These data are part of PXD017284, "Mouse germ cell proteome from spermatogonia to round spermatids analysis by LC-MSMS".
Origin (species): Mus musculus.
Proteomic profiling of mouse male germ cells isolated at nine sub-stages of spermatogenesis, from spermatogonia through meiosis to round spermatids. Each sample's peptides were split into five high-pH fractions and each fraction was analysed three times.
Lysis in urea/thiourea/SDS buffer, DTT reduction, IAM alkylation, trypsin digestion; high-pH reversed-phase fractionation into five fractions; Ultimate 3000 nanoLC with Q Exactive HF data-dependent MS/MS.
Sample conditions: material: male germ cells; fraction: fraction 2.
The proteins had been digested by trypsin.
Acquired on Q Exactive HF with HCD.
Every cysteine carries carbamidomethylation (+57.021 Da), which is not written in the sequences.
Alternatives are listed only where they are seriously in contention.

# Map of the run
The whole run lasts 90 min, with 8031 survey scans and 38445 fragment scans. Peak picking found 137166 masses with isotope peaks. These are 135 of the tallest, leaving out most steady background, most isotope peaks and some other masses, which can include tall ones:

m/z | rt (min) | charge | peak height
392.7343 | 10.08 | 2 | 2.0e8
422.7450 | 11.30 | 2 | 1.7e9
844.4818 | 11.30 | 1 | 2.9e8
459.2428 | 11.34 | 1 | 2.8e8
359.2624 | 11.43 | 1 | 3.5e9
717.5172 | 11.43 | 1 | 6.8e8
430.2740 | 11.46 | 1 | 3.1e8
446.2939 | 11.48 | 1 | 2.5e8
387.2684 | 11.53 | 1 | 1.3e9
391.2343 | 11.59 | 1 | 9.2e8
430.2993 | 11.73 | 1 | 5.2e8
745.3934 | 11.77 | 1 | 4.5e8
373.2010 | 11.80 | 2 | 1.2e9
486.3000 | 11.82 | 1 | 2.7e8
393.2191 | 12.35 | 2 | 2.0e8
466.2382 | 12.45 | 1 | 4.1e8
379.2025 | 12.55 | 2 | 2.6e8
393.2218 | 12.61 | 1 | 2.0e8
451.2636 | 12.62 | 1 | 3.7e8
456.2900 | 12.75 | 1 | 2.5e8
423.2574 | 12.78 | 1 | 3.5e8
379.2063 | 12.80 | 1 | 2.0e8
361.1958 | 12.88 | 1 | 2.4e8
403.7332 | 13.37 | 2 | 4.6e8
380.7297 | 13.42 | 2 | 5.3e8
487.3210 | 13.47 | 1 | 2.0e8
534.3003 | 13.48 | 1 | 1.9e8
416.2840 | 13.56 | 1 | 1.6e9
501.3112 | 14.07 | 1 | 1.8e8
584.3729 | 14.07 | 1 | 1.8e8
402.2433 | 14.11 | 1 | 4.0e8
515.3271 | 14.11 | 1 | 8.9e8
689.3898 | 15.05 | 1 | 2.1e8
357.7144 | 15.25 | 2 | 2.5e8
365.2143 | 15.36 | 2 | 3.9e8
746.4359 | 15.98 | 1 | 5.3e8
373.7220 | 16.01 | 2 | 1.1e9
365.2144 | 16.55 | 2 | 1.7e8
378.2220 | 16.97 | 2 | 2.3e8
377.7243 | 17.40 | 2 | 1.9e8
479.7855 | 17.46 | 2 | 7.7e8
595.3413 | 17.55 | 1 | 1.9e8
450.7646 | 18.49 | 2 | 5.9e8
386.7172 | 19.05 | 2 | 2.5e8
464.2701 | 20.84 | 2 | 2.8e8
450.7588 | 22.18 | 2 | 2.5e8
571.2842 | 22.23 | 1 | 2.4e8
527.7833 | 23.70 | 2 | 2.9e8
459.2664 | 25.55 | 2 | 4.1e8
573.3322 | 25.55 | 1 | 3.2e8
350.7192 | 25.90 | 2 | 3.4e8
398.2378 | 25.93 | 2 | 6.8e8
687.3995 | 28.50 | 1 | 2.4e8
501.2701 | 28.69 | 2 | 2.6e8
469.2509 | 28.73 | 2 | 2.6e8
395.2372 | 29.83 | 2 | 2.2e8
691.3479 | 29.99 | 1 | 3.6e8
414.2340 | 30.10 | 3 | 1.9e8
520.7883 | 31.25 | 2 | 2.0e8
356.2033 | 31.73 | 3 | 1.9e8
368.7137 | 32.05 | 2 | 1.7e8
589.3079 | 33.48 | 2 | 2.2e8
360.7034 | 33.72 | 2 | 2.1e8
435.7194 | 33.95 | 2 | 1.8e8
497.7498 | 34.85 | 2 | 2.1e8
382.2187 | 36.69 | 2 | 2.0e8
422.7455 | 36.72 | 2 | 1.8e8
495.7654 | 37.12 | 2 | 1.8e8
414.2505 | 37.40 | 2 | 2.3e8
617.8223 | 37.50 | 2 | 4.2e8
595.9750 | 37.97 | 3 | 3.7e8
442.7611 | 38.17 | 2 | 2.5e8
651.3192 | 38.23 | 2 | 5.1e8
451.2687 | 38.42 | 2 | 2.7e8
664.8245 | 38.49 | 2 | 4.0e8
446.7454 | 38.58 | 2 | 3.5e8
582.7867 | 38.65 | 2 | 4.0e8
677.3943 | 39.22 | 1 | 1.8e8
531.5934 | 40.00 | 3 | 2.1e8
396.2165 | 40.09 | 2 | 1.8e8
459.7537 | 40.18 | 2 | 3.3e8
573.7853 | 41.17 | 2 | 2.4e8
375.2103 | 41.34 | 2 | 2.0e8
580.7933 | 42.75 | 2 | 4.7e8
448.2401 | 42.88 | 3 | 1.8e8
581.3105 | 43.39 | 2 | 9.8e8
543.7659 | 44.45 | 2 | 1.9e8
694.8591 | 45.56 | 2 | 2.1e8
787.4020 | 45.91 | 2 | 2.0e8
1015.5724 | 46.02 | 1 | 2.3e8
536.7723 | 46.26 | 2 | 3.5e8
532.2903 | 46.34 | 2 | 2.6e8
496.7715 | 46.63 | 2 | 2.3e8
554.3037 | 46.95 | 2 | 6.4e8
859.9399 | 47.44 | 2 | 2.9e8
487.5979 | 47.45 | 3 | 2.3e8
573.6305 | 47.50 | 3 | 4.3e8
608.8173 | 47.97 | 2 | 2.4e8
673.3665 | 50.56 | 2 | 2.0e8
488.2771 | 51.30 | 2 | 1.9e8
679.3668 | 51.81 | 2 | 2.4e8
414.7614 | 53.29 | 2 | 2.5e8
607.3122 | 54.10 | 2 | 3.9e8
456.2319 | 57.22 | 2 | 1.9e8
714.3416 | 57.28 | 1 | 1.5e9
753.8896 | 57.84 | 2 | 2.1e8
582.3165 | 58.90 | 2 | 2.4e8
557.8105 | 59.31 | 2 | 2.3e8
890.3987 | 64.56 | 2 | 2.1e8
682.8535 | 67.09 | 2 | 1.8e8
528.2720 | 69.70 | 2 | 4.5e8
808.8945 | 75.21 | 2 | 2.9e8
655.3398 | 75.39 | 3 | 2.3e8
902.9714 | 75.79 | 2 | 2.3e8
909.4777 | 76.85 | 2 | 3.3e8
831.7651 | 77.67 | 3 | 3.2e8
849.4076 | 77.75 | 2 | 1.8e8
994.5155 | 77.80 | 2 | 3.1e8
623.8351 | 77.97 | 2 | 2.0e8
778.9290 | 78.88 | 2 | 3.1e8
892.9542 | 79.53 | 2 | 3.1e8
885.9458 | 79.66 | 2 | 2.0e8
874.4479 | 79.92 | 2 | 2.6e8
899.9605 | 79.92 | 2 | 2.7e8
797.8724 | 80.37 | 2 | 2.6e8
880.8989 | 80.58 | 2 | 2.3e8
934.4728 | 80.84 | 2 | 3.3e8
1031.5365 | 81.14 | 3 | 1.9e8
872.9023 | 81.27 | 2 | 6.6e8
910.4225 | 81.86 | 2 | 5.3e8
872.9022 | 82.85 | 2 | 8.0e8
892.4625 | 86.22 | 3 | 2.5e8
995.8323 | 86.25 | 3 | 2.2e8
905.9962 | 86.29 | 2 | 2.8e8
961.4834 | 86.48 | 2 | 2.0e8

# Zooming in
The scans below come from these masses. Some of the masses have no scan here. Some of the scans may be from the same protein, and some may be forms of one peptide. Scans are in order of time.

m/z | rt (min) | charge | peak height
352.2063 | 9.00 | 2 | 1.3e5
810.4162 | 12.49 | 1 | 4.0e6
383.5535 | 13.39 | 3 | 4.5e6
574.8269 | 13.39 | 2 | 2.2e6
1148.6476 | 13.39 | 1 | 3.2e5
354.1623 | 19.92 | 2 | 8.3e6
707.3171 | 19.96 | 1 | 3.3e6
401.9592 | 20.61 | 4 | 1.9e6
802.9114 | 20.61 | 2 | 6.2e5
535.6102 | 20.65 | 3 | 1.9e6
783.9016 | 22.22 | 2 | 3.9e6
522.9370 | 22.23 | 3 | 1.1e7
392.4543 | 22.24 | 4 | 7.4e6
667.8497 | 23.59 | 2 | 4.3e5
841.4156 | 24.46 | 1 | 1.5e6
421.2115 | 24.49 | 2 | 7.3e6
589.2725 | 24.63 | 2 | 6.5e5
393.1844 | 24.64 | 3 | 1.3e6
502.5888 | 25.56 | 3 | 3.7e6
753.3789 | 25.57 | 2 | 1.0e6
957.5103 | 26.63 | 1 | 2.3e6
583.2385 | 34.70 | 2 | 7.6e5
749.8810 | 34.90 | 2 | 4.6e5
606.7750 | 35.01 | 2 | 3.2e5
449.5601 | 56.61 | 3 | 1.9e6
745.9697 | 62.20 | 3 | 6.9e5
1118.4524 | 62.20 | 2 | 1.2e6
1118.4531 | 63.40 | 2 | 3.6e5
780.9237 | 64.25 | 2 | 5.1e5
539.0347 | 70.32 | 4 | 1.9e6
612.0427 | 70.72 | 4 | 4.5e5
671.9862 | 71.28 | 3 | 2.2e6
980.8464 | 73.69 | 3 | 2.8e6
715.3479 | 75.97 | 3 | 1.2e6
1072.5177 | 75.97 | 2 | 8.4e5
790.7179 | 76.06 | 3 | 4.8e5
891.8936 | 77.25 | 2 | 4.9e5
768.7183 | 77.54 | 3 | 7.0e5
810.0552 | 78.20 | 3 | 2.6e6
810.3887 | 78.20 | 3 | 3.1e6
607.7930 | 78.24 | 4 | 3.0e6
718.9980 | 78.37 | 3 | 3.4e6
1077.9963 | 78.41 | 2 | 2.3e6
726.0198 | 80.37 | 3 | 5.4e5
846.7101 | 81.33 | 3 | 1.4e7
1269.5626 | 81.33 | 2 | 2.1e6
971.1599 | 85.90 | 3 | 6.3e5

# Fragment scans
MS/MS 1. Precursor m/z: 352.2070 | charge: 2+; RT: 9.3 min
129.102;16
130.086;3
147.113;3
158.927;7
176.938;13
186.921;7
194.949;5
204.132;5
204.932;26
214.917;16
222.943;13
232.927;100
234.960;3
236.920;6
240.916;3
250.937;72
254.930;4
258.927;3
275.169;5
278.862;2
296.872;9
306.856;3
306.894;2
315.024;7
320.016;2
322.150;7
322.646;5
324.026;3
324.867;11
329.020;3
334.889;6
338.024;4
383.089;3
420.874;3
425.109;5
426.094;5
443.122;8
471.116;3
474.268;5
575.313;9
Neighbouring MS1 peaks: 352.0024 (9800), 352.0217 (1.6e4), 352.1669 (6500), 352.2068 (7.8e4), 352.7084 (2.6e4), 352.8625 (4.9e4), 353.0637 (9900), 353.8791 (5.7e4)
Peptide: KTGAAAGK
Match confidence: 0.90
Could also be: none found
Peak annotations: [(129.10, "y1-H2O"), (130.09, "y1-NH3"), (147.11, "y1"), (204.13, "y2"), (275.17, "y3"), (474.27, "y6"), (575.31, "y7")]

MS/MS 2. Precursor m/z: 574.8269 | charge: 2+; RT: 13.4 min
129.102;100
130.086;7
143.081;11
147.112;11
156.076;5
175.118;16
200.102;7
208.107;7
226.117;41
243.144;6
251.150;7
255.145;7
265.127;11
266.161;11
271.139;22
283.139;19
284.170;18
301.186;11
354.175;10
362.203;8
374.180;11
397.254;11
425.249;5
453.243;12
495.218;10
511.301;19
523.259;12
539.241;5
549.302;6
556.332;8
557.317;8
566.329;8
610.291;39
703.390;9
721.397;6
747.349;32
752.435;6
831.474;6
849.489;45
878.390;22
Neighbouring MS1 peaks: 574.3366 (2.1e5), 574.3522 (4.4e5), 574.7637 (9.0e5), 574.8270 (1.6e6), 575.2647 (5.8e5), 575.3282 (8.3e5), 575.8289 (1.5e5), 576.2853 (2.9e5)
Peptide: GNKPANAVLHK
Match confidence: 0.99
Could also be: none found
Peak annotations: [(129.10, "y1-H2O"), (130.09, "y1-NH3"), (147.11, "y1"), (226.12, "b5-NH3(2+)"), (266.16, "y2-H2O"), (283.14, "b3-NH3"), (284.17, "y2"), (354.18, "internal PANA"), (397.25, "y3"), (425.25, "y8(2+)"), (453.24, "internal PANAV"), (566.33, "internal PANAVL"), (752.44, "y7"), (849.49, "y8")]

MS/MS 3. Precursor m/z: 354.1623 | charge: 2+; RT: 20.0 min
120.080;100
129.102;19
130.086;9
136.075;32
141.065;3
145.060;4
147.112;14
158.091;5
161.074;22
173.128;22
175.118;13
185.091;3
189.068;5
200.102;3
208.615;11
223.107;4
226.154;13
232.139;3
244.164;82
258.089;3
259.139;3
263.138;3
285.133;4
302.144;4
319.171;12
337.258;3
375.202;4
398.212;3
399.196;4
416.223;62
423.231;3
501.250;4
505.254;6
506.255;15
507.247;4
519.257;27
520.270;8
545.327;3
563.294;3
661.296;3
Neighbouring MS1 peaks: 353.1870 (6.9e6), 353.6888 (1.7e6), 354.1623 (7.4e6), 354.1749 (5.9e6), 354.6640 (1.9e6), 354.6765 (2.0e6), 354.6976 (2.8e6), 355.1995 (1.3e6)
Peptide: GMGSMPK
Match confidence: 0.98
Could also be: none found
Peak annotations: [(129.10, "y1-H2O"), (130.09, "y1-NH3"), (147.11, "y1"), (161.07, "a2"), (189.07, "b2"), (223.11, "y4-NH3(2+)"), (226.15, "y2-H2O"), (244.16, "y2"), (375.20, "y3"), (501.25, "y5-H2O"), (519.26, "y5")]

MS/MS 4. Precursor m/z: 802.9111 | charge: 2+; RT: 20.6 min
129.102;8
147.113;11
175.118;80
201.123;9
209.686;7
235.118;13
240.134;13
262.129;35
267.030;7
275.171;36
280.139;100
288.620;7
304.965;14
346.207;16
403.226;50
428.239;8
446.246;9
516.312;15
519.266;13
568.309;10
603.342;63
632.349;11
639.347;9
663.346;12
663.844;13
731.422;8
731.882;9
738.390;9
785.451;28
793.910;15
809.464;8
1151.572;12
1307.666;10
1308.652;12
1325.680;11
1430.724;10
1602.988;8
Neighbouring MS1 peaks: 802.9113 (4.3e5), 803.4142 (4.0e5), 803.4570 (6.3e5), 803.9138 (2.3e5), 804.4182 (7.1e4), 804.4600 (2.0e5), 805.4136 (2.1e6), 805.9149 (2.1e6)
Peptide: AAHPAAIVAAGGGDRDR
Match confidence: 0.90
Could also be: none found
Peak annotations: [(175.12, "y1"), (235.12, "internal HP"), (240.13, "internal PAA"), (262.13, "b3-H2O"), (280.14, "b3"), (428.24, "y3-H2O"), (446.25, "y3"), (519.27, "b6"), (632.35, "b7"), (663.35, "y14(2+)"), (663.84, "y14(2+) M+1"), (731.42, "b8"), (731.88, "y15(2+)"), (793.91, "prec-H2O(2+)"), (1307.67, "y14-H2O"), (1308.65, "y14-NH3"), (1325.68, "y14"), (1430.72, "b16")]

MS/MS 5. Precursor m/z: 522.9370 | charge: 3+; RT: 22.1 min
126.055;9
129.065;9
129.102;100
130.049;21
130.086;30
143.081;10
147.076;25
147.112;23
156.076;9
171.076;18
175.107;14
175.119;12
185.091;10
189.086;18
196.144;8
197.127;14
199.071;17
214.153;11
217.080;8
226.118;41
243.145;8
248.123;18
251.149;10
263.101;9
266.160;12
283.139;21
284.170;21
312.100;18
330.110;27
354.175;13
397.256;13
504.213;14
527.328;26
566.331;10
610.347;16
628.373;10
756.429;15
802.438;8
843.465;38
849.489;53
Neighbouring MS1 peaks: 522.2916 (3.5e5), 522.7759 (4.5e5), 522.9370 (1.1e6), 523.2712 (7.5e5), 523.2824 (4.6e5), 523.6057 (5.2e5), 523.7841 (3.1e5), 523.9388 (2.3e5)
Compared with scan 2, the neutral mass is about 418.15 Da heavier. Shared peaks include scan 2's y1, y2, y3 and y8.
Peptide: ESMAGNKPANAVLHK
Match confidence: 0.90
Could also be: none found
Peak annotations: [(129.10, "y1-H2O"), (130.09, "y1-NH3"), (147.11, "y1"), (189.09, "a2"), (199.07, "b2-H2O"), (217.08, "b2"), (266.16, "y2-H2O"), (283.14, "internal PAN"), (284.17, "y2"), (330.11, "b3-H2O"), (354.18, "internal PANA"), (397.26, "y3"), (566.33, "internal PANAVL"), (610.35, "y12(2+)"), (849.49, "y8")]

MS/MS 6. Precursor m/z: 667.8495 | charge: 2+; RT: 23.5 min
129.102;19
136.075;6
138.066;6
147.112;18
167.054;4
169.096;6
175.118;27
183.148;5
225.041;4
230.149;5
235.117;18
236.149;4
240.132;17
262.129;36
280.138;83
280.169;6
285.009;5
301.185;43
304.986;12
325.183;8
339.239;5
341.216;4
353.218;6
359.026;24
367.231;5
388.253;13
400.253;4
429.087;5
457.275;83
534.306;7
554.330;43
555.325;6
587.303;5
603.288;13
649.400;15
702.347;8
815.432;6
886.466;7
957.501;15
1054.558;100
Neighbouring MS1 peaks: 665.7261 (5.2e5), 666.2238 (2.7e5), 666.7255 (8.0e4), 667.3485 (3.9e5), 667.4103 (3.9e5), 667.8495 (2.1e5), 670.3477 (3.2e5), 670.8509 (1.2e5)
Peptide: AAHPAAIVAAGGGDR via the M+1 peak
Match confidence: 0.99
Could also be: none found
Peak annotations: [(169.10, "internal PA"), (175.12, "y1"), (235.12, "internal HP"), (240.13, "internal PAA"), (262.13, "b3-H2O"), (280.14, "b3"), (353.22, "internal PAAI"), (587.30, "y13-H2O(2+)"), (702.35, "y8"), (815.43, "y9"), (886.47, "y10"), (957.50, "y11"), (1054.56, "y12")]

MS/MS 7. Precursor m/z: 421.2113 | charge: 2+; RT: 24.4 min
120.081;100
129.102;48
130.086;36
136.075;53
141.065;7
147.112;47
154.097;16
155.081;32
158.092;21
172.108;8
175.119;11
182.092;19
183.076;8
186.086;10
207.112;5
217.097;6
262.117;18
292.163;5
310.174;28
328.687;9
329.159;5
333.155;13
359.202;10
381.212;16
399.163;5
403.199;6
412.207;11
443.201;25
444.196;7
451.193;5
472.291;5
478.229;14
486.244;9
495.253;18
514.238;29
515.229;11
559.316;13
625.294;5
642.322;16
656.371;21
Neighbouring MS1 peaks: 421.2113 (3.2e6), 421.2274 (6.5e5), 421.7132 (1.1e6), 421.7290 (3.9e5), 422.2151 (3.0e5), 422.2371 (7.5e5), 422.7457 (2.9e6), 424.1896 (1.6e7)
Peptide: QAFNAYK
Match confidence: 0.99
Could also be: none found
Peak annotations: [(120.08, "F immonium"), (129.10, "y1-H2O"), (130.09, "y1-NH3"), (136.08, "Y immonium"), (147.11, "y1"), (158.09, "internal NA-CO"), (172.11, "a2"), (182.09, "b2-H2O"), (183.08, "b2-NH3"), (186.09, "internal NA"), (262.12, "internal FN"), (292.16, "y2-H2O"), (310.17, "y2"), (329.16, "b3-H2O"), (333.16, "internal AFN"), (381.21, "y3"), (412.21, "prec-H2O(2+)"), (443.20, "b4-H2O"), (478.23, "y4-NH3"), (495.25, "y4"), (514.24, "b5-H2O"), (625.29, "y5-NH3"), (642.32, "y5")]

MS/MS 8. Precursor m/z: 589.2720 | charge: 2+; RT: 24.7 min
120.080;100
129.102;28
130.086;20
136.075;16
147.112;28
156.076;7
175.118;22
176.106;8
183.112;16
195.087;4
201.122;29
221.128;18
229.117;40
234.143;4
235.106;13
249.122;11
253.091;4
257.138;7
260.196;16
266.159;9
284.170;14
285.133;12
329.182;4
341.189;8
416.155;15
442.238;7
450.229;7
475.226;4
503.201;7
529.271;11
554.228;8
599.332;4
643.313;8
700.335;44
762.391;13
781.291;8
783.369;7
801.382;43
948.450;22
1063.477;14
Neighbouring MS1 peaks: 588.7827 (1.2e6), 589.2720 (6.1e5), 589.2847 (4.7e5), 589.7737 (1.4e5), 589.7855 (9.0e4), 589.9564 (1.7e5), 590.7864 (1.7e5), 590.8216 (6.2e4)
Peptide: YDHYMAHLK
Match confidence: 0.99
Could also be: none found
Peak annotations: [(129.10, "y1-H2O"), (130.09, "y1-NH3"), (136.08, "Y immonium"), (147.11, "y1"), (260.20, "y2"), (416.16, "b3"), (450.23, "y7(2+)"), (599.33, "y5"), (762.39, "y6"), (781.29, "b6")]

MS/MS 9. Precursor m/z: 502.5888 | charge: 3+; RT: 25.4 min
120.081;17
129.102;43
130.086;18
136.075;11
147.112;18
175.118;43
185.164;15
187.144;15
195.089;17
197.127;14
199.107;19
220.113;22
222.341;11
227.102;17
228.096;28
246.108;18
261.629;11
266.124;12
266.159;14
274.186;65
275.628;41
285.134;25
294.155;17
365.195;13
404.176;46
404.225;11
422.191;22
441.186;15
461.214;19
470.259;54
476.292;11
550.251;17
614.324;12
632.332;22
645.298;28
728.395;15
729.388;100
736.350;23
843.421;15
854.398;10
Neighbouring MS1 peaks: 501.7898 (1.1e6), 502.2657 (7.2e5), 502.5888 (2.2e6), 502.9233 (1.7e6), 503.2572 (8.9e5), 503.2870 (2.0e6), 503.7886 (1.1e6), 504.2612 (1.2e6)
Peptide: HFHQLNPEVTQR
Match confidence: 0.99
Could also be: none found
Peak annotations: [(120.08, "F immonium"), (175.12, "y1"), (199.11, "internal PE-CO"), (227.10, "internal PE"), (266.12, "internal HQ"), (275.63, "b4(2+)"), (285.13, "b2"), (365.20, "y6(2+)"), (404.18, "b3-H2O"), (404.23, "y3"), (422.19, "b3"), (550.25, "b4"), (614.32, "y5-H2O"), (632.33, "y5"), (729.39, "y6"), (843.42, "y7")]

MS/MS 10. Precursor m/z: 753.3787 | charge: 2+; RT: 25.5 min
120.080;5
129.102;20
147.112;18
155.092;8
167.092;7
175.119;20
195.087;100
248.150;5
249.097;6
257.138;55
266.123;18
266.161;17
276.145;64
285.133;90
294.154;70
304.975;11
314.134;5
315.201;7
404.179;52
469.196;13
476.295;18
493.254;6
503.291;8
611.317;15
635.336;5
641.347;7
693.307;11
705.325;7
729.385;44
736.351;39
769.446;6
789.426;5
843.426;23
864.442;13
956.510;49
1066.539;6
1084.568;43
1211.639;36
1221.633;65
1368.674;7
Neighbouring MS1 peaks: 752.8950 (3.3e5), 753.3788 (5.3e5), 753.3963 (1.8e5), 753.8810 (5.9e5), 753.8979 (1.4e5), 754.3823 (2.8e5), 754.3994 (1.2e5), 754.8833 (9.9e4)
The same neutral mass as scan 9, in a different charge state and at about the same time. Shared peaks include scan 9's b2, y1, y6 and y7.
Peptide: HFHQLNPEVTQR
Match confidence: 0.99
Could also be: none found
Peak annotations: [(120.08, "F immonium"), (175.12, "y1"), (257.14, "a2"), (266.12, "internal HQ"), (285.13, "b2"), (404.18, "b3-H2O"), (503.29, "y4"), (611.32, "y10(2+)"), (729.39, "y6"), (843.43, "y7"), (956.51, "y8"), (1084.57, "y9"), (1221.63, "y10")]

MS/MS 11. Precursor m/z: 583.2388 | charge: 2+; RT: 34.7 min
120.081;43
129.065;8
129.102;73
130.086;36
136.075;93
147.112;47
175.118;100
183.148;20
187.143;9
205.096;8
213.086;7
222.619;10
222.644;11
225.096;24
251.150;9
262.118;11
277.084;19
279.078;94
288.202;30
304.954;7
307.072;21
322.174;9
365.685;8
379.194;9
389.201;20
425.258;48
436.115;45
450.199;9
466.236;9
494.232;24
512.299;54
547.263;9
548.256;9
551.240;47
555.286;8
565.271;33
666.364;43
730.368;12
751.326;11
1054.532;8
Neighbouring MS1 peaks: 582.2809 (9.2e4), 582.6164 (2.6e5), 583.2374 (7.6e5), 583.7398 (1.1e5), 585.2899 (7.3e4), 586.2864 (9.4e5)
Peptide: unknown

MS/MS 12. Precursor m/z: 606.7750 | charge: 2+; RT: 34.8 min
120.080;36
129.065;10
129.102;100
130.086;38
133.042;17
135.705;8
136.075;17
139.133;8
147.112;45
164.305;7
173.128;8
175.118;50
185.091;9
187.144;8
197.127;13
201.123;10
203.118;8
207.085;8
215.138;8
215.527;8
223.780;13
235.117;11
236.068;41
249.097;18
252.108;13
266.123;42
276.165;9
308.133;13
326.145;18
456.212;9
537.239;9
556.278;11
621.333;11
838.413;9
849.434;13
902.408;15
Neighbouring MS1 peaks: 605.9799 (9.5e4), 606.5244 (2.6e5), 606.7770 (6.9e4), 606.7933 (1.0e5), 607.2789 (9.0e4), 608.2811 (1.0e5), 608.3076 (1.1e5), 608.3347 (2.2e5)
Peptide: unknown

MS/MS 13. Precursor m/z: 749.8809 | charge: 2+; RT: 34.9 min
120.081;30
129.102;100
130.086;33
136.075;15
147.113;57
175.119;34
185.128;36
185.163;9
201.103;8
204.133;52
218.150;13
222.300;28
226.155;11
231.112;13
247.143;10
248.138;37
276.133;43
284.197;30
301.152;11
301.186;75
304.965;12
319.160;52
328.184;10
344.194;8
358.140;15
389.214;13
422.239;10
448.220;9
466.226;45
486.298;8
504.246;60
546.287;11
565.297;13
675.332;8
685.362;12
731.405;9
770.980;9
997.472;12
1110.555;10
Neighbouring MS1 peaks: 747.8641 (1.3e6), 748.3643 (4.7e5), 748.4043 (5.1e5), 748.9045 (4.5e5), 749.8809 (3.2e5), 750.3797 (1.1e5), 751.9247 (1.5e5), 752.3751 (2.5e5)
Peptide: QFILANHEGSTPGK
Match confidence: 0.99
Could also be: none found
Peak annotations: [(120.08, "F immonium"), (129.10, "y1-H2O"), (130.09, "y1-NH3"), (147.11, "y1"), (204.13, "y2"), (248.14, "a2"), (276.13, "b2"), (301.19, "y3"), (389.21, "b3"), (546.29, "y6"), (675.33, "y7"), (997.47, "y10"), (1110.56, "y11")]

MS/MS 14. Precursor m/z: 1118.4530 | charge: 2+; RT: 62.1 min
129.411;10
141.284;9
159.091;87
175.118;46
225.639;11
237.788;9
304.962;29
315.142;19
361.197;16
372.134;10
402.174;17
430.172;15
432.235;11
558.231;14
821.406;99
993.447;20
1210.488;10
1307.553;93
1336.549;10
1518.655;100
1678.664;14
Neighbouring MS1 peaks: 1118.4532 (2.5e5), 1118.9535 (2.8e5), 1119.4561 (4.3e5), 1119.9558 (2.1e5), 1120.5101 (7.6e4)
Peptide: AGDWQCPNPGCGN(deam)QNFAWR
Match confidence: 0.95
Could also be: none found
Peak annotations: [(159.09, "W immonium"), (175.12, "y1"), (315.14, "internal WQ"), (361.20, "y2"), (372.13, "internal CPN"), (402.17, "a4"), (430.17, "b4"), (432.24, "y3"), (558.23, "b5"), (821.41, "y6"), (993.45, "y8"), (1210.49, "y10"), (1307.55, "y11"), (1518.66, "y13"), (1678.66, "y14")]

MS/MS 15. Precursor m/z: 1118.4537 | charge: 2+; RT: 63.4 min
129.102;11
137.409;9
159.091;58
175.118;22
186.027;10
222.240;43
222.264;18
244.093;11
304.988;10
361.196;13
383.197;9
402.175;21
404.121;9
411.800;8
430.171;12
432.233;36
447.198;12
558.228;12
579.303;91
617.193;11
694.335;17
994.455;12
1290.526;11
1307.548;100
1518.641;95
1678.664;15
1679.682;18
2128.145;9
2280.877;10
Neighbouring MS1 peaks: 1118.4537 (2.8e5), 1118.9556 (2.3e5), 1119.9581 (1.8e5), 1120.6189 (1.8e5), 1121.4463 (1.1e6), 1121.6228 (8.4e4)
The same precursor as scan 14. A modification may sit on another residue here, which would move the fragments between the two sites. Recurring here: that scan's b4, b5, y1, y2, y3, y11, y13 and y14.
Peptide: AGDWQCPNPGCGNQN(deam)FAWR
Match confidence: 0.95
Could also be: none found
Peak annotations: [(159.09, "W immonium"), (175.12, "y1"), (244.09, "b3"), (361.20, "y2"), (402.18, "a4"), (430.17, "b4"), (432.23, "y3"), (558.23, "b5"), (579.30, "y4"), (694.34, "y5"), (1290.53, "y11-NH3"), (1307.55, "y11"), (1518.64, "y13"), (1678.66, "y14")]

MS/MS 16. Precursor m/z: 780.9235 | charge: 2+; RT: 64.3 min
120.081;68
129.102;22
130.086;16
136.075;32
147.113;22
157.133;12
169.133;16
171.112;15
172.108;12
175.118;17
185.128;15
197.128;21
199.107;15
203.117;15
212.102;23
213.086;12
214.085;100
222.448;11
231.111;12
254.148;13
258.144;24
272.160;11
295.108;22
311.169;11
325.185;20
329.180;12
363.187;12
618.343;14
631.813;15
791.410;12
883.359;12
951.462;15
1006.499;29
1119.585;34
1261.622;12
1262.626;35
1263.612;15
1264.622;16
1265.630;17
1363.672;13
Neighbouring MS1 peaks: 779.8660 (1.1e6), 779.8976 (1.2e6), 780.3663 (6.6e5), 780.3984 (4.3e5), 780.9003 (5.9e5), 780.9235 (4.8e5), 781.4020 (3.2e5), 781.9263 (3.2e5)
Peptide: LASAVLSQSLDLSEK
Match confidence: 0.99
Could also be: none found
Peak annotations: [(129.10, "y1-H2O"), (130.09, "y1-NH3"), (147.11, "y1"), (157.13, "a2"), (185.13, "b2"), (254.15, "b3-H2O"), (258.14, "y2-H2O"), (272.16, "b3"), (311.17, "internal LSQ-H2O"), (325.19, "b4-H2O"), (329.18, "internal LSQ"), (363.19, "y3"), (791.41, "y7"), (1006.50, "y9"), (1119.59, "y10")]

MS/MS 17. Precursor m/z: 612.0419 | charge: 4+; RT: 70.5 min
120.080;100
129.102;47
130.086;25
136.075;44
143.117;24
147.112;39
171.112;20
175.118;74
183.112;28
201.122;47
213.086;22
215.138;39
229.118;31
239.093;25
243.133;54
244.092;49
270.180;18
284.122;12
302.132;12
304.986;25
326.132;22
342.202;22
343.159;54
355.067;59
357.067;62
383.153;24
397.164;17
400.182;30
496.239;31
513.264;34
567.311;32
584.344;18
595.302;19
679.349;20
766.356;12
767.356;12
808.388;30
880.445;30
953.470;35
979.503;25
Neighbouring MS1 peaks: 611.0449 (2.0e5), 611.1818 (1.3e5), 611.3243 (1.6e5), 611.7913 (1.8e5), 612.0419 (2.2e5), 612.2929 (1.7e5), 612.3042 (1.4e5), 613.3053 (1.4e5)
Peptide: EVDAALDIVSETM(ox)TPMHYHLR via the M+1 peak
Match confidence: 0.35
Could also be: none found
Peak annotations: [(136.08, "Y immonium"), (175.12, "y1"), (201.12, "a2"), (229.12, "b2"), (326.13, "b3-H2O"), (953.47, "y7")]

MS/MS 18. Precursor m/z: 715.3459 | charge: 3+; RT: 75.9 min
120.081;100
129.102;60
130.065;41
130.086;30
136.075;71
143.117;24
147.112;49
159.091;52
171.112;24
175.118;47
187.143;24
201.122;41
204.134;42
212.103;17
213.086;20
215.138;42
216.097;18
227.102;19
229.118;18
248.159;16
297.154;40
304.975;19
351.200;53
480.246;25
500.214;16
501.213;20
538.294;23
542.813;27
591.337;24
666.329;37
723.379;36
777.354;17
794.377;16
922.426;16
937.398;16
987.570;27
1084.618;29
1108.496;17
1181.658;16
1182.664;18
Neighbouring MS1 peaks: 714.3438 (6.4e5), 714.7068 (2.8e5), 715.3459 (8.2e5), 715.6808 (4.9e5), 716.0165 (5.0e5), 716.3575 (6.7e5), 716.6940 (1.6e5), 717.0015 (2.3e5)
Peptide: PAQLGAQGLEADAQQWEFGK
Match confidence: 0.99
Could also be: none found
Peak annotations: [(120.08, "F immonium"), (129.10, "y1-H2O"), (130.09, "y1-NH3"), (143.12, "internal LG-CO"), (147.11, "y1"), (159.09, "W immonium"), (171.11, "internal LG"), (204.13, "y2"), (297.15, "b3"), (351.20, "y3"), (480.25, "y4"), (538.29, "b6"), (666.33, "y5"), (723.38, "b8"), (777.35, "y6-NH3"), (794.38, "y6"), (922.43, "y7"), (1108.50, "y9")]

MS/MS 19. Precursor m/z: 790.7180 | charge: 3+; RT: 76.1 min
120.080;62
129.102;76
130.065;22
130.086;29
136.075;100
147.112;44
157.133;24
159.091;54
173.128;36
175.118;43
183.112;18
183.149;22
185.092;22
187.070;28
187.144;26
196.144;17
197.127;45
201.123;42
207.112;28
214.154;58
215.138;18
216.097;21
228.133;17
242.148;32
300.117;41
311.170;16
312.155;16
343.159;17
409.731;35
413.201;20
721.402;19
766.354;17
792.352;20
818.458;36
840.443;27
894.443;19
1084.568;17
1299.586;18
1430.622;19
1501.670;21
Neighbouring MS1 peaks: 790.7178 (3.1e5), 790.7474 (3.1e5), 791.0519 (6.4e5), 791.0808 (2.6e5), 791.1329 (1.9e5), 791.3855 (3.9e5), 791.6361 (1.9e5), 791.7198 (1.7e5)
Peptide: QLSLEGAGLAMEEFKENTSSTK
Match confidence: 0.90
Could also be: none found
Peak annotations: [(120.08, "F immonium"), (129.10, "y1-H2O"), (130.09, "y1-NH3"), (147.11, "y1"), (159.09, "y3-H2O(2+)"), (214.15, "a2"), (242.15, "b2"), (311.17, "b3-H2O"), (312.16, "b3-NH3"), (766.35, "y7"), (894.44, "y8"), (1299.59, "y11"), (1430.62, "y12"), (1501.67, "y13")]

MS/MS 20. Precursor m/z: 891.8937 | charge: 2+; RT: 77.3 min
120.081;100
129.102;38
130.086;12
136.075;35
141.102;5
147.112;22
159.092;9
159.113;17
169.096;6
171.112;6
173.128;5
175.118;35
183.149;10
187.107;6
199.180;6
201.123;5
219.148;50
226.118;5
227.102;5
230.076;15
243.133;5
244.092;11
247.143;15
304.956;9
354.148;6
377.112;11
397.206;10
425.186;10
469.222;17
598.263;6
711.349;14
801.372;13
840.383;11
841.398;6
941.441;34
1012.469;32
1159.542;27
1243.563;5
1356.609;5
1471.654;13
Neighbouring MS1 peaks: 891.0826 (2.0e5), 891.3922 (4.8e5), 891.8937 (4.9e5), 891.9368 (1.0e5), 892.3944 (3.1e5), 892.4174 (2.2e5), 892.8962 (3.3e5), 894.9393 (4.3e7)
Peptide: FVDGGM(ox)FATELEYMR via the M+1 peak
Match confidence: 0.99
Could also be: none found
Peak annotations: [(120.08, "F immonium"), (136.08, "Y immonium"), (175.12, "y1"), (219.15, "a2"), (230.08, "internal DGG"), (243.13, "internal EL"), (247.14, "b2"), (377.11, "internal DGGM(ox)"), (469.22, "y3"), (598.26, "y4"), (711.35, "y5"), (840.38, "y6"), (941.44, "y7"), (1012.47, "y8"), (1159.54, "y9"), (1471.65, "y13-CH4SO")]

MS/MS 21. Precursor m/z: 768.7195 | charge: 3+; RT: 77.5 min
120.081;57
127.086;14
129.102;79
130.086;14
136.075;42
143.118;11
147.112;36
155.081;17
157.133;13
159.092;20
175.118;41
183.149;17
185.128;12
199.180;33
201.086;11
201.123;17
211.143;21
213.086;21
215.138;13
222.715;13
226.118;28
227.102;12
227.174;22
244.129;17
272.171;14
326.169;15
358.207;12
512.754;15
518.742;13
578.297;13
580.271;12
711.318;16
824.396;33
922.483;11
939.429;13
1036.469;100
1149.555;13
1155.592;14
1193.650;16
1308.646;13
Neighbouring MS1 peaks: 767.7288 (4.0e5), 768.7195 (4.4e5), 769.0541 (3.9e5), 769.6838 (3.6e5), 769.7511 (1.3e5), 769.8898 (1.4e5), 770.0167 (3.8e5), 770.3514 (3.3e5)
Peptide: KVDLSHSSSTLLPDLMEFER
Match confidence: 0.90
Could also be: none found
Peak annotations: [(120.08, "F immonium"), (175.12, "y1"), (199.18, "internal LL-CO"), (201.12, "internal LS"), (211.14, "b2-NH3"), (213.09, "internal PD"), (215.14, "internal TL"), (226.12, "y3(2+)"), (227.17, "internal LL"), (326.17, "b3-NH3"), (512.75, "b10-H2O(2+)"), (518.74, "y8(2+)"), (578.30, "b11(2+)"), (580.27, "y4"), (711.32, "y5"), (824.40, "y6"), (939.43, "y7"), (1036.47, "y8"), (1149.56, "y9"), (1155.59, "b11")]

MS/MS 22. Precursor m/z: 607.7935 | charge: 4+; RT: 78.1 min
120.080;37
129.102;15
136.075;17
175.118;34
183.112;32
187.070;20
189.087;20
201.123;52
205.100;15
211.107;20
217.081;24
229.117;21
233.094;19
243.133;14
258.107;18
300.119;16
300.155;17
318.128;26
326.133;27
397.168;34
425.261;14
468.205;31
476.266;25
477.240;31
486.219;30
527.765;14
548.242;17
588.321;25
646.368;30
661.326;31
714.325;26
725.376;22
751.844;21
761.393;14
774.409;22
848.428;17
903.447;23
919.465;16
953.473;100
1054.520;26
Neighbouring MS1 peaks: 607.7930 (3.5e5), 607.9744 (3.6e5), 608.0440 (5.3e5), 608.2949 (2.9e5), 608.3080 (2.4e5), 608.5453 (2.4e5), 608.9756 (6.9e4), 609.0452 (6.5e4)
Peptide: EVDAALDIVSETMTPMHYHLR
Match confidence: 0.99
Could also be: none found
Peak annotations: [(136.08, "Y immonium"), (175.12, "y1"), (187.07, "internal DA"), (189.09, "internal SE-CO"), (201.12, "a2"), (205.10, "internal TM-CO"), (211.11, "b2-H2O"), (217.08, "internal SE"), (229.12, "b2"), (233.09, "internal TM"), (258.11, "internal DAA"), (300.12, "internal SET-H2O"), (300.16, "internal ALD"), (318.13, "internal SET"), (326.13, "b3-H2O"), (397.17, "b4-H2O"), (425.26, "y3"), (468.21, "b5-H2O"), (477.24, "y7(2+)"), (486.22, "b5"), (527.77, "y8(2+)"), (588.32, "y4"), (714.33, "b7"), (725.38, "y5"), (751.84, "y12(2+)"), (953.47, "y7"), (1054.52, "y8")]

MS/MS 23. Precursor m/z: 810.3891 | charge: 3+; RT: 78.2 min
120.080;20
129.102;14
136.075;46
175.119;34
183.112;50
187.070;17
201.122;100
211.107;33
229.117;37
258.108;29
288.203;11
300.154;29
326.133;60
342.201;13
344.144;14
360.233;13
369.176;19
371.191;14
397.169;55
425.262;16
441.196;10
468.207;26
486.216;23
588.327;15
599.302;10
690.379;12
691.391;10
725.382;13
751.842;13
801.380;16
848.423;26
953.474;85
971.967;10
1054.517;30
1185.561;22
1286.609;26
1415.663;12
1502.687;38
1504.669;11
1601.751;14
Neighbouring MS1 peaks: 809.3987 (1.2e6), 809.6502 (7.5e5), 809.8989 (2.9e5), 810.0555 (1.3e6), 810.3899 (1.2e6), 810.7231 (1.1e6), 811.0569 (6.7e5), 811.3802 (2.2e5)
Peptide: EVDAALDIVSETMTPMHYHLR via the M+1 peak
Match confidence: 0.99
Could also be: none found
Peak annotations: [(136.08, "Y immonium"), (175.12, "y1"), (187.07, "internal DA"), (201.12, "a2"), (211.11, "b2-H2O"), (229.12, "b2"), (258.11, "internal DAA"), (288.20, "y2"), (300.15, "internal ALD"), (326.13, "b3-H2O"), (342.20, "internal LDI"), (344.14, "b3"), (371.19, "internal DAAL"), (397.17, "b4-H2O"), (425.26, "y3"), (468.21, "b5-H2O"), (486.22, "b5"), (588.33, "y4"), (599.30, "b6"), (725.38, "y5"), (751.84, "y12(2+)"), (801.38, "y13(2+)"), (953.47, "y7"), (971.97, "y16(2+)"), (1054.52, "y8"), (1185.56, "y9"), (1286.61, "y10"), (1415.66, "y11"), (1502.69, "y12"), (1601.75, "y13")]

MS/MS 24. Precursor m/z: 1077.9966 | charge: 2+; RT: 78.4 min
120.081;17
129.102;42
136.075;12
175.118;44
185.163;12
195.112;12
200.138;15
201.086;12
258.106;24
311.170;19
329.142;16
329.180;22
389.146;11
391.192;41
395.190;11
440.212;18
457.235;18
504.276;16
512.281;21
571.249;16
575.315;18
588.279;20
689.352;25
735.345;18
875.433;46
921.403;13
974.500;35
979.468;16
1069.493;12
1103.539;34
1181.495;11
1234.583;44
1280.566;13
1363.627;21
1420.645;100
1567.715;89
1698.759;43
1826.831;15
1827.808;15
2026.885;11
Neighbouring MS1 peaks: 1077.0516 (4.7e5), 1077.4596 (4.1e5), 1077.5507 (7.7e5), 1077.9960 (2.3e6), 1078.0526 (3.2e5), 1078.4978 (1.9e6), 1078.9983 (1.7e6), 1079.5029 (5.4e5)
Peptide: KAEQMFGEMEVWNAISER
Match confidence: 0.99
Could also be: none found
Peak annotations: [(120.08, "F immonium"), (175.12, "y1"), (200.14, "b2"), (201.09, "internal AE"), (258.11, "internal EQ"), (311.17, "b3-H2O"), (329.14, "internal AEQ"), (329.18, "b3"), (389.15, "internal EQM"), (391.19, "y3"), (440.21, "b4-NH3"), (457.24, "b4"), (504.28, "y4"), (571.25, "b5-NH3"), (575.32, "y5"), (588.28, "b5"), (689.35, "y6"), (735.35, "b6"), (875.43, "y7"), (921.40, "b8"), (974.50, "y8"), (1069.49, "prec-NH3(2+)"), (1103.54, "y9"), (1181.50, "b10"), (1234.58, "y10"), (1280.57, "b11"), (1363.63, "y11"), (1420.65, "y12"), (1567.72, "y13"), (1698.76, "y14"), (1826.83, "y15"), (2026.89, "y17")]

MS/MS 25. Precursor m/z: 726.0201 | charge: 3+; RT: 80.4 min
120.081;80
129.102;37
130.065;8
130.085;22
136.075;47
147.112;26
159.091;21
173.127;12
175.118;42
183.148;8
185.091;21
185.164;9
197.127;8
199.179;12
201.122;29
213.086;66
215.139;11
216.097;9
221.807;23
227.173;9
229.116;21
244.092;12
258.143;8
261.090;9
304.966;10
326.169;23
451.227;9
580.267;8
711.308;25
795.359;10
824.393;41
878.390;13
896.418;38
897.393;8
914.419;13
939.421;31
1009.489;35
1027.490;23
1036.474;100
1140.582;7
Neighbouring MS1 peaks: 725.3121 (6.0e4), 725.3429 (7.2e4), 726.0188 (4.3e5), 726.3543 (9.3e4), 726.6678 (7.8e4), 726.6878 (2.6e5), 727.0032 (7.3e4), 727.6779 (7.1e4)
Compared with scan 21, this peptide measures about 128.10 Da lighter. Recurring here: scan 21's y1, y4, y5, y6, y7 and y8. Shifted by that mass: that scan's b11 to 1027.49 (b10 here).
Peptide: VDLSHSSSTLLPDLMEFER
Match confidence: 0.99
Could also be: none found
Peak annotations: [(120.08, "F immonium"), (173.13, "internal LS-CO"), (175.12, "y1"), (185.09, "internal PD-CO"), (197.13, "internal TL-H2O"), (199.18, "internal LL-CO"), (201.12, "internal LS"), (213.09, "internal PD"), (215.14, "internal TL"), (227.17, "internal LL"), (229.12, "internal DL"), (261.09, "internal ME"), (326.17, "internal LPD"), (451.23, "y3"), (580.27, "y4"), (711.31, "y5"), (795.36, "b8-H2O"), (824.39, "y6"), (914.42, "b9"), (939.42, "y7"), (1009.49, "b10-H2O"), (1027.49, "b10"), (1036.47, "y8"), (1140.58, "b11")]

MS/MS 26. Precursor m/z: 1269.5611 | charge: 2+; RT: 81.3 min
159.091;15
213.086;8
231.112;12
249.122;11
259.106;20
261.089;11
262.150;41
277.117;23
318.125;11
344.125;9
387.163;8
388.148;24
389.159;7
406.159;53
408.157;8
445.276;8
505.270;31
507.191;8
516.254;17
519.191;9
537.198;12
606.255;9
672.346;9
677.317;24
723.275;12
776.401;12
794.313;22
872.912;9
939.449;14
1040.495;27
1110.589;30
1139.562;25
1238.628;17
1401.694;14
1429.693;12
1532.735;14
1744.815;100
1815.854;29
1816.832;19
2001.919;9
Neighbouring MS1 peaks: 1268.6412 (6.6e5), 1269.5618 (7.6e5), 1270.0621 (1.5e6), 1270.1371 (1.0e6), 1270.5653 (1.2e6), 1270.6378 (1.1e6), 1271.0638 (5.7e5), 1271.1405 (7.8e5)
Peptide: EFEMWAPDMYVVTYVGDKDSR
Match confidence: 0.99
Could also be: none found
Peak annotations: [(159.09, "W immonium"), (213.09, "internal PD"), (249.12, "a2"), (259.11, "b2-H2O"), (261.09, "internal EM"), (262.15, "y2"), (277.12, "b2"), (318.13, "internal MW"), (344.13, "internal PDM"), (388.15, "b3-H2O"), (406.16, "b3"), (408.16, "internal FEM"), (505.27, "y4"), (507.19, "internal PDMY"), (519.19, "b4-H2O"), (537.20, "b4"), (606.26, "internal PDMYV"), (677.32, "y6"), (723.28, "b5"), (794.31, "b6"), (872.91, "y15(2+)"), (939.45, "y8"), (1040.50, "y9"), (1139.56, "y10"), (1238.63, "y11"), (1401.69, "y12"), (1532.74, "y13"), (1744.82, "y15"), (1815.85, "y16"), (2001.92, "y17")]

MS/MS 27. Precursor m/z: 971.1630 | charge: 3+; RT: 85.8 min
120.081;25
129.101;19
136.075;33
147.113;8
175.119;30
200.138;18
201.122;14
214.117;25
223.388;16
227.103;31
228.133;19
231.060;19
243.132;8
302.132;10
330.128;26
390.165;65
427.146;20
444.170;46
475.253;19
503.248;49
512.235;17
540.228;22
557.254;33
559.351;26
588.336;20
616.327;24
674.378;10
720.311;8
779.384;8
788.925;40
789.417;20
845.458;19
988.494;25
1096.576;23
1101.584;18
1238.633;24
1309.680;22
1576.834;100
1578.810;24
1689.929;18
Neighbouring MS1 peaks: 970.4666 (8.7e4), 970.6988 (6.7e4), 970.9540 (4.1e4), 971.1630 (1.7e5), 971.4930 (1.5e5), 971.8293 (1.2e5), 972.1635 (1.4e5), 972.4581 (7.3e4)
Peptide: N(deam)DVNIYPEYILPGIAHLAQDDATIVR
Match confidence: 0.90
Could also be: none found
Peak annotations: [(136.08, "Y immonium"), (175.12, "y1"), (200.14, "internal NI-CO"), (214.12, "internal VN"), (227.10, "internal PE"), (228.13, "internal NI"), (231.06, "b2"), (302.13, "a3"), (330.13, "b3"), (390.17, "internal YPE"), (427.15, "b4-NH3"), (444.17, "b4"), (503.25, "internal IYPE"), (540.23, "b5-NH3"), (557.25, "b5"), (559.35, "y5"), (616.33, "internal PEYIL"), (674.38, "y6"), (720.31, "b6"), (788.93, "y15(2+)"), (789.42, "y7"), (845.46, "y16(2+)"), (988.49, "y9"), (1096.58, "y20(2+)"), (1101.58, "y10"), (1238.63, "y11"), (1309.68, "y12"), (1576.83, "y15"), (1689.93, "y16")]

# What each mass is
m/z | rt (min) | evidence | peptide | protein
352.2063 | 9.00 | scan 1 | KTGAAAGK | H1-3
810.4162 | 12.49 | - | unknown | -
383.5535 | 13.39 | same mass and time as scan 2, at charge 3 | GNKPANAVLHK | Chd4 (or a close relative)
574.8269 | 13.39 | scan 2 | GNKPANAVLHK | Chd4 (or a close relative)
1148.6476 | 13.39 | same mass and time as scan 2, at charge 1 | GNKPANAVLHK | Chd4 (or a close relative)
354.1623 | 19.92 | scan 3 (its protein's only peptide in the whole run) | GMGSMPK | Coro1b (rests on one peptide)
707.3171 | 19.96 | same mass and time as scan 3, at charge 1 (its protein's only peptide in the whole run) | GMGSMPK | Coro1b (rests on one peptide)
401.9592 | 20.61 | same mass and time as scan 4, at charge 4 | AAHPAAIVAAGGGDRDR | Akap17a
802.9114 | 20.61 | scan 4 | AAHPAAIVAAGGGDRDR | Akap17a
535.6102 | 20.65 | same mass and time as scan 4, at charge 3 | AAHPAAIVAAGGGDRDR | Akap17a
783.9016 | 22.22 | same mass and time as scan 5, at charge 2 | ESMAGNKPANAVLHK | Chd4
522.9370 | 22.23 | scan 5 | ESMAGNKPANAVLHK | Chd4
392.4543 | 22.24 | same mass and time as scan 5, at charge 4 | ESMAGNKPANAVLHK | Chd4
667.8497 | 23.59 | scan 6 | AAHPAAIVAAGGGDR via the M+1 peak | Akap17a
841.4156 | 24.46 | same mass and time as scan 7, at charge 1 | QAFNAYK | Prpf40a (or a close relative)
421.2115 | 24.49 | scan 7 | QAFNAYK | Prpf40a (or a close relative)
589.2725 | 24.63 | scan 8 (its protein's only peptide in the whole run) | YDHYMAHLK | Rest (rests on one peptide)
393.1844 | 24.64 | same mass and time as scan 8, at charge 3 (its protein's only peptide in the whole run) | YDHYMAHLK | Rest (rests on one peptide)
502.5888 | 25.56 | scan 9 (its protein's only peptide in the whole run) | HFHQLNPEVTQR | Pmf1 (rests on one peptide)
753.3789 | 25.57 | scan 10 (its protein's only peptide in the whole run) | HFHQLNPEVTQR | Pmf1 (rests on one peptide)
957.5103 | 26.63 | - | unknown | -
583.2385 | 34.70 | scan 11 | unknown | -
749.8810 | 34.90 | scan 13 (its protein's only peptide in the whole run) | QFILANHEGSTPGK | Nr2c1 (rests on one peptide)
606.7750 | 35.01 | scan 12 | unknown | -
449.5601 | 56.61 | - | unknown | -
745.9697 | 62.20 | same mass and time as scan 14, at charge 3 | AGDWQCPNPGCGN(deam)QNFAWR | Ewsr1
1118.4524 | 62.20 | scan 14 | AGDWQCPNPGCGN(deam)QNFAWR | Ewsr1
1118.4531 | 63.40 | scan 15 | AGDWQCPNPGCGNQN(deam)FAWR | Ewsr1
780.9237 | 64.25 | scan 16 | LASAVLSQSLDLSEK | Myo9b
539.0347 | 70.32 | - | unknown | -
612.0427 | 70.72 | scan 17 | EVDAALDIVSETM(ox)TPMHYHLR via the M+1 peak (only a guess) | Pald1, if the peptide is right
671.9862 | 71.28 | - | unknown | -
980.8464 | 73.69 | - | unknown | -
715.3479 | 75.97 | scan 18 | PAQLGAQGLEADAQQWEFGK | Tnks1bp1
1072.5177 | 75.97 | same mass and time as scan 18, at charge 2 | PAQLGAQGLEADAQQWEFGK | Tnks1bp1
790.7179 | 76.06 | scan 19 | QLSLEGAGLAMEEFKENTSSTK | Synrg
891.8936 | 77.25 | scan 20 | FVDGGM(ox)FATELEYMR via the M+1 peak | Pik3r4
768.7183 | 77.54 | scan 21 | KVDLSHSSSTLLPDLMEFER | Stra8
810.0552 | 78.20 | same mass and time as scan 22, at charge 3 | EVDAALDIVSETMTPMHYHLR | Pald1
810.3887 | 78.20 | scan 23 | EVDAALDIVSETMTPMHYHLR via the M+1 peak | Pald1
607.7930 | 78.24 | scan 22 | EVDAALDIVSETMTPMHYHLR | Pald1
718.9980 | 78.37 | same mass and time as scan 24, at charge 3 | KAEQMFGEMEVWNAISER | Prpf40a
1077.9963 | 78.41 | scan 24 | KAEQMFGEMEVWNAISER | Prpf40a
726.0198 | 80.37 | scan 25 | VDLSHSSSTLLPDLMEFER | Stra8
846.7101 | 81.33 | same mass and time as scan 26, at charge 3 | EFEMWAPDMYVVTYVGDKDSR | Chd4
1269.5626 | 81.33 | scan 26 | EFEMWAPDMYVVTYVGDKDSR | Chd4
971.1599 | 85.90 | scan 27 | N(deam)DVNIYPEYILPGIAHLAQDDATIVR | Pik3r4

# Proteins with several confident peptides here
- Scans 2, 5 and 26: 3 peptides of Chromodomain-helicase-DNA-binding protein 4 (Chd4, Q6PDQ2). These scans cover residues 786-806 and 1841-1855 of its 1915 residues. 1 of the peptides could also come from a close relative.
- Scans 4 and 6: 2 peptides of A-kinase anchoring protein 17A (Akap17a, A0AAA9WW07). These scans cover residues 631-647 of its 717 residues.
- Scans 7 and 24: 2 peptides of Pre-mRNA-processing factor 40 homolog A (Prpf40a, Q9R1C7). These scans cover residues 435-441 and 481-498 of its 953 residues. 1 of the peptides could also come from a close relative.
- Scans 20 and 27: 2 peptides of Phosphoinositide 3-kinase regulatory subunit 4 (Pik3r4, Q8VD65). These scans cover residues 202-216 and 454-479 of its 1358 residues.
- Scans 21 and 25: 2 peptides of Stimulated by retinoic acid gene 8 protein (Stra8, P70278). These scans cover residues 195-214 of its 393 residues.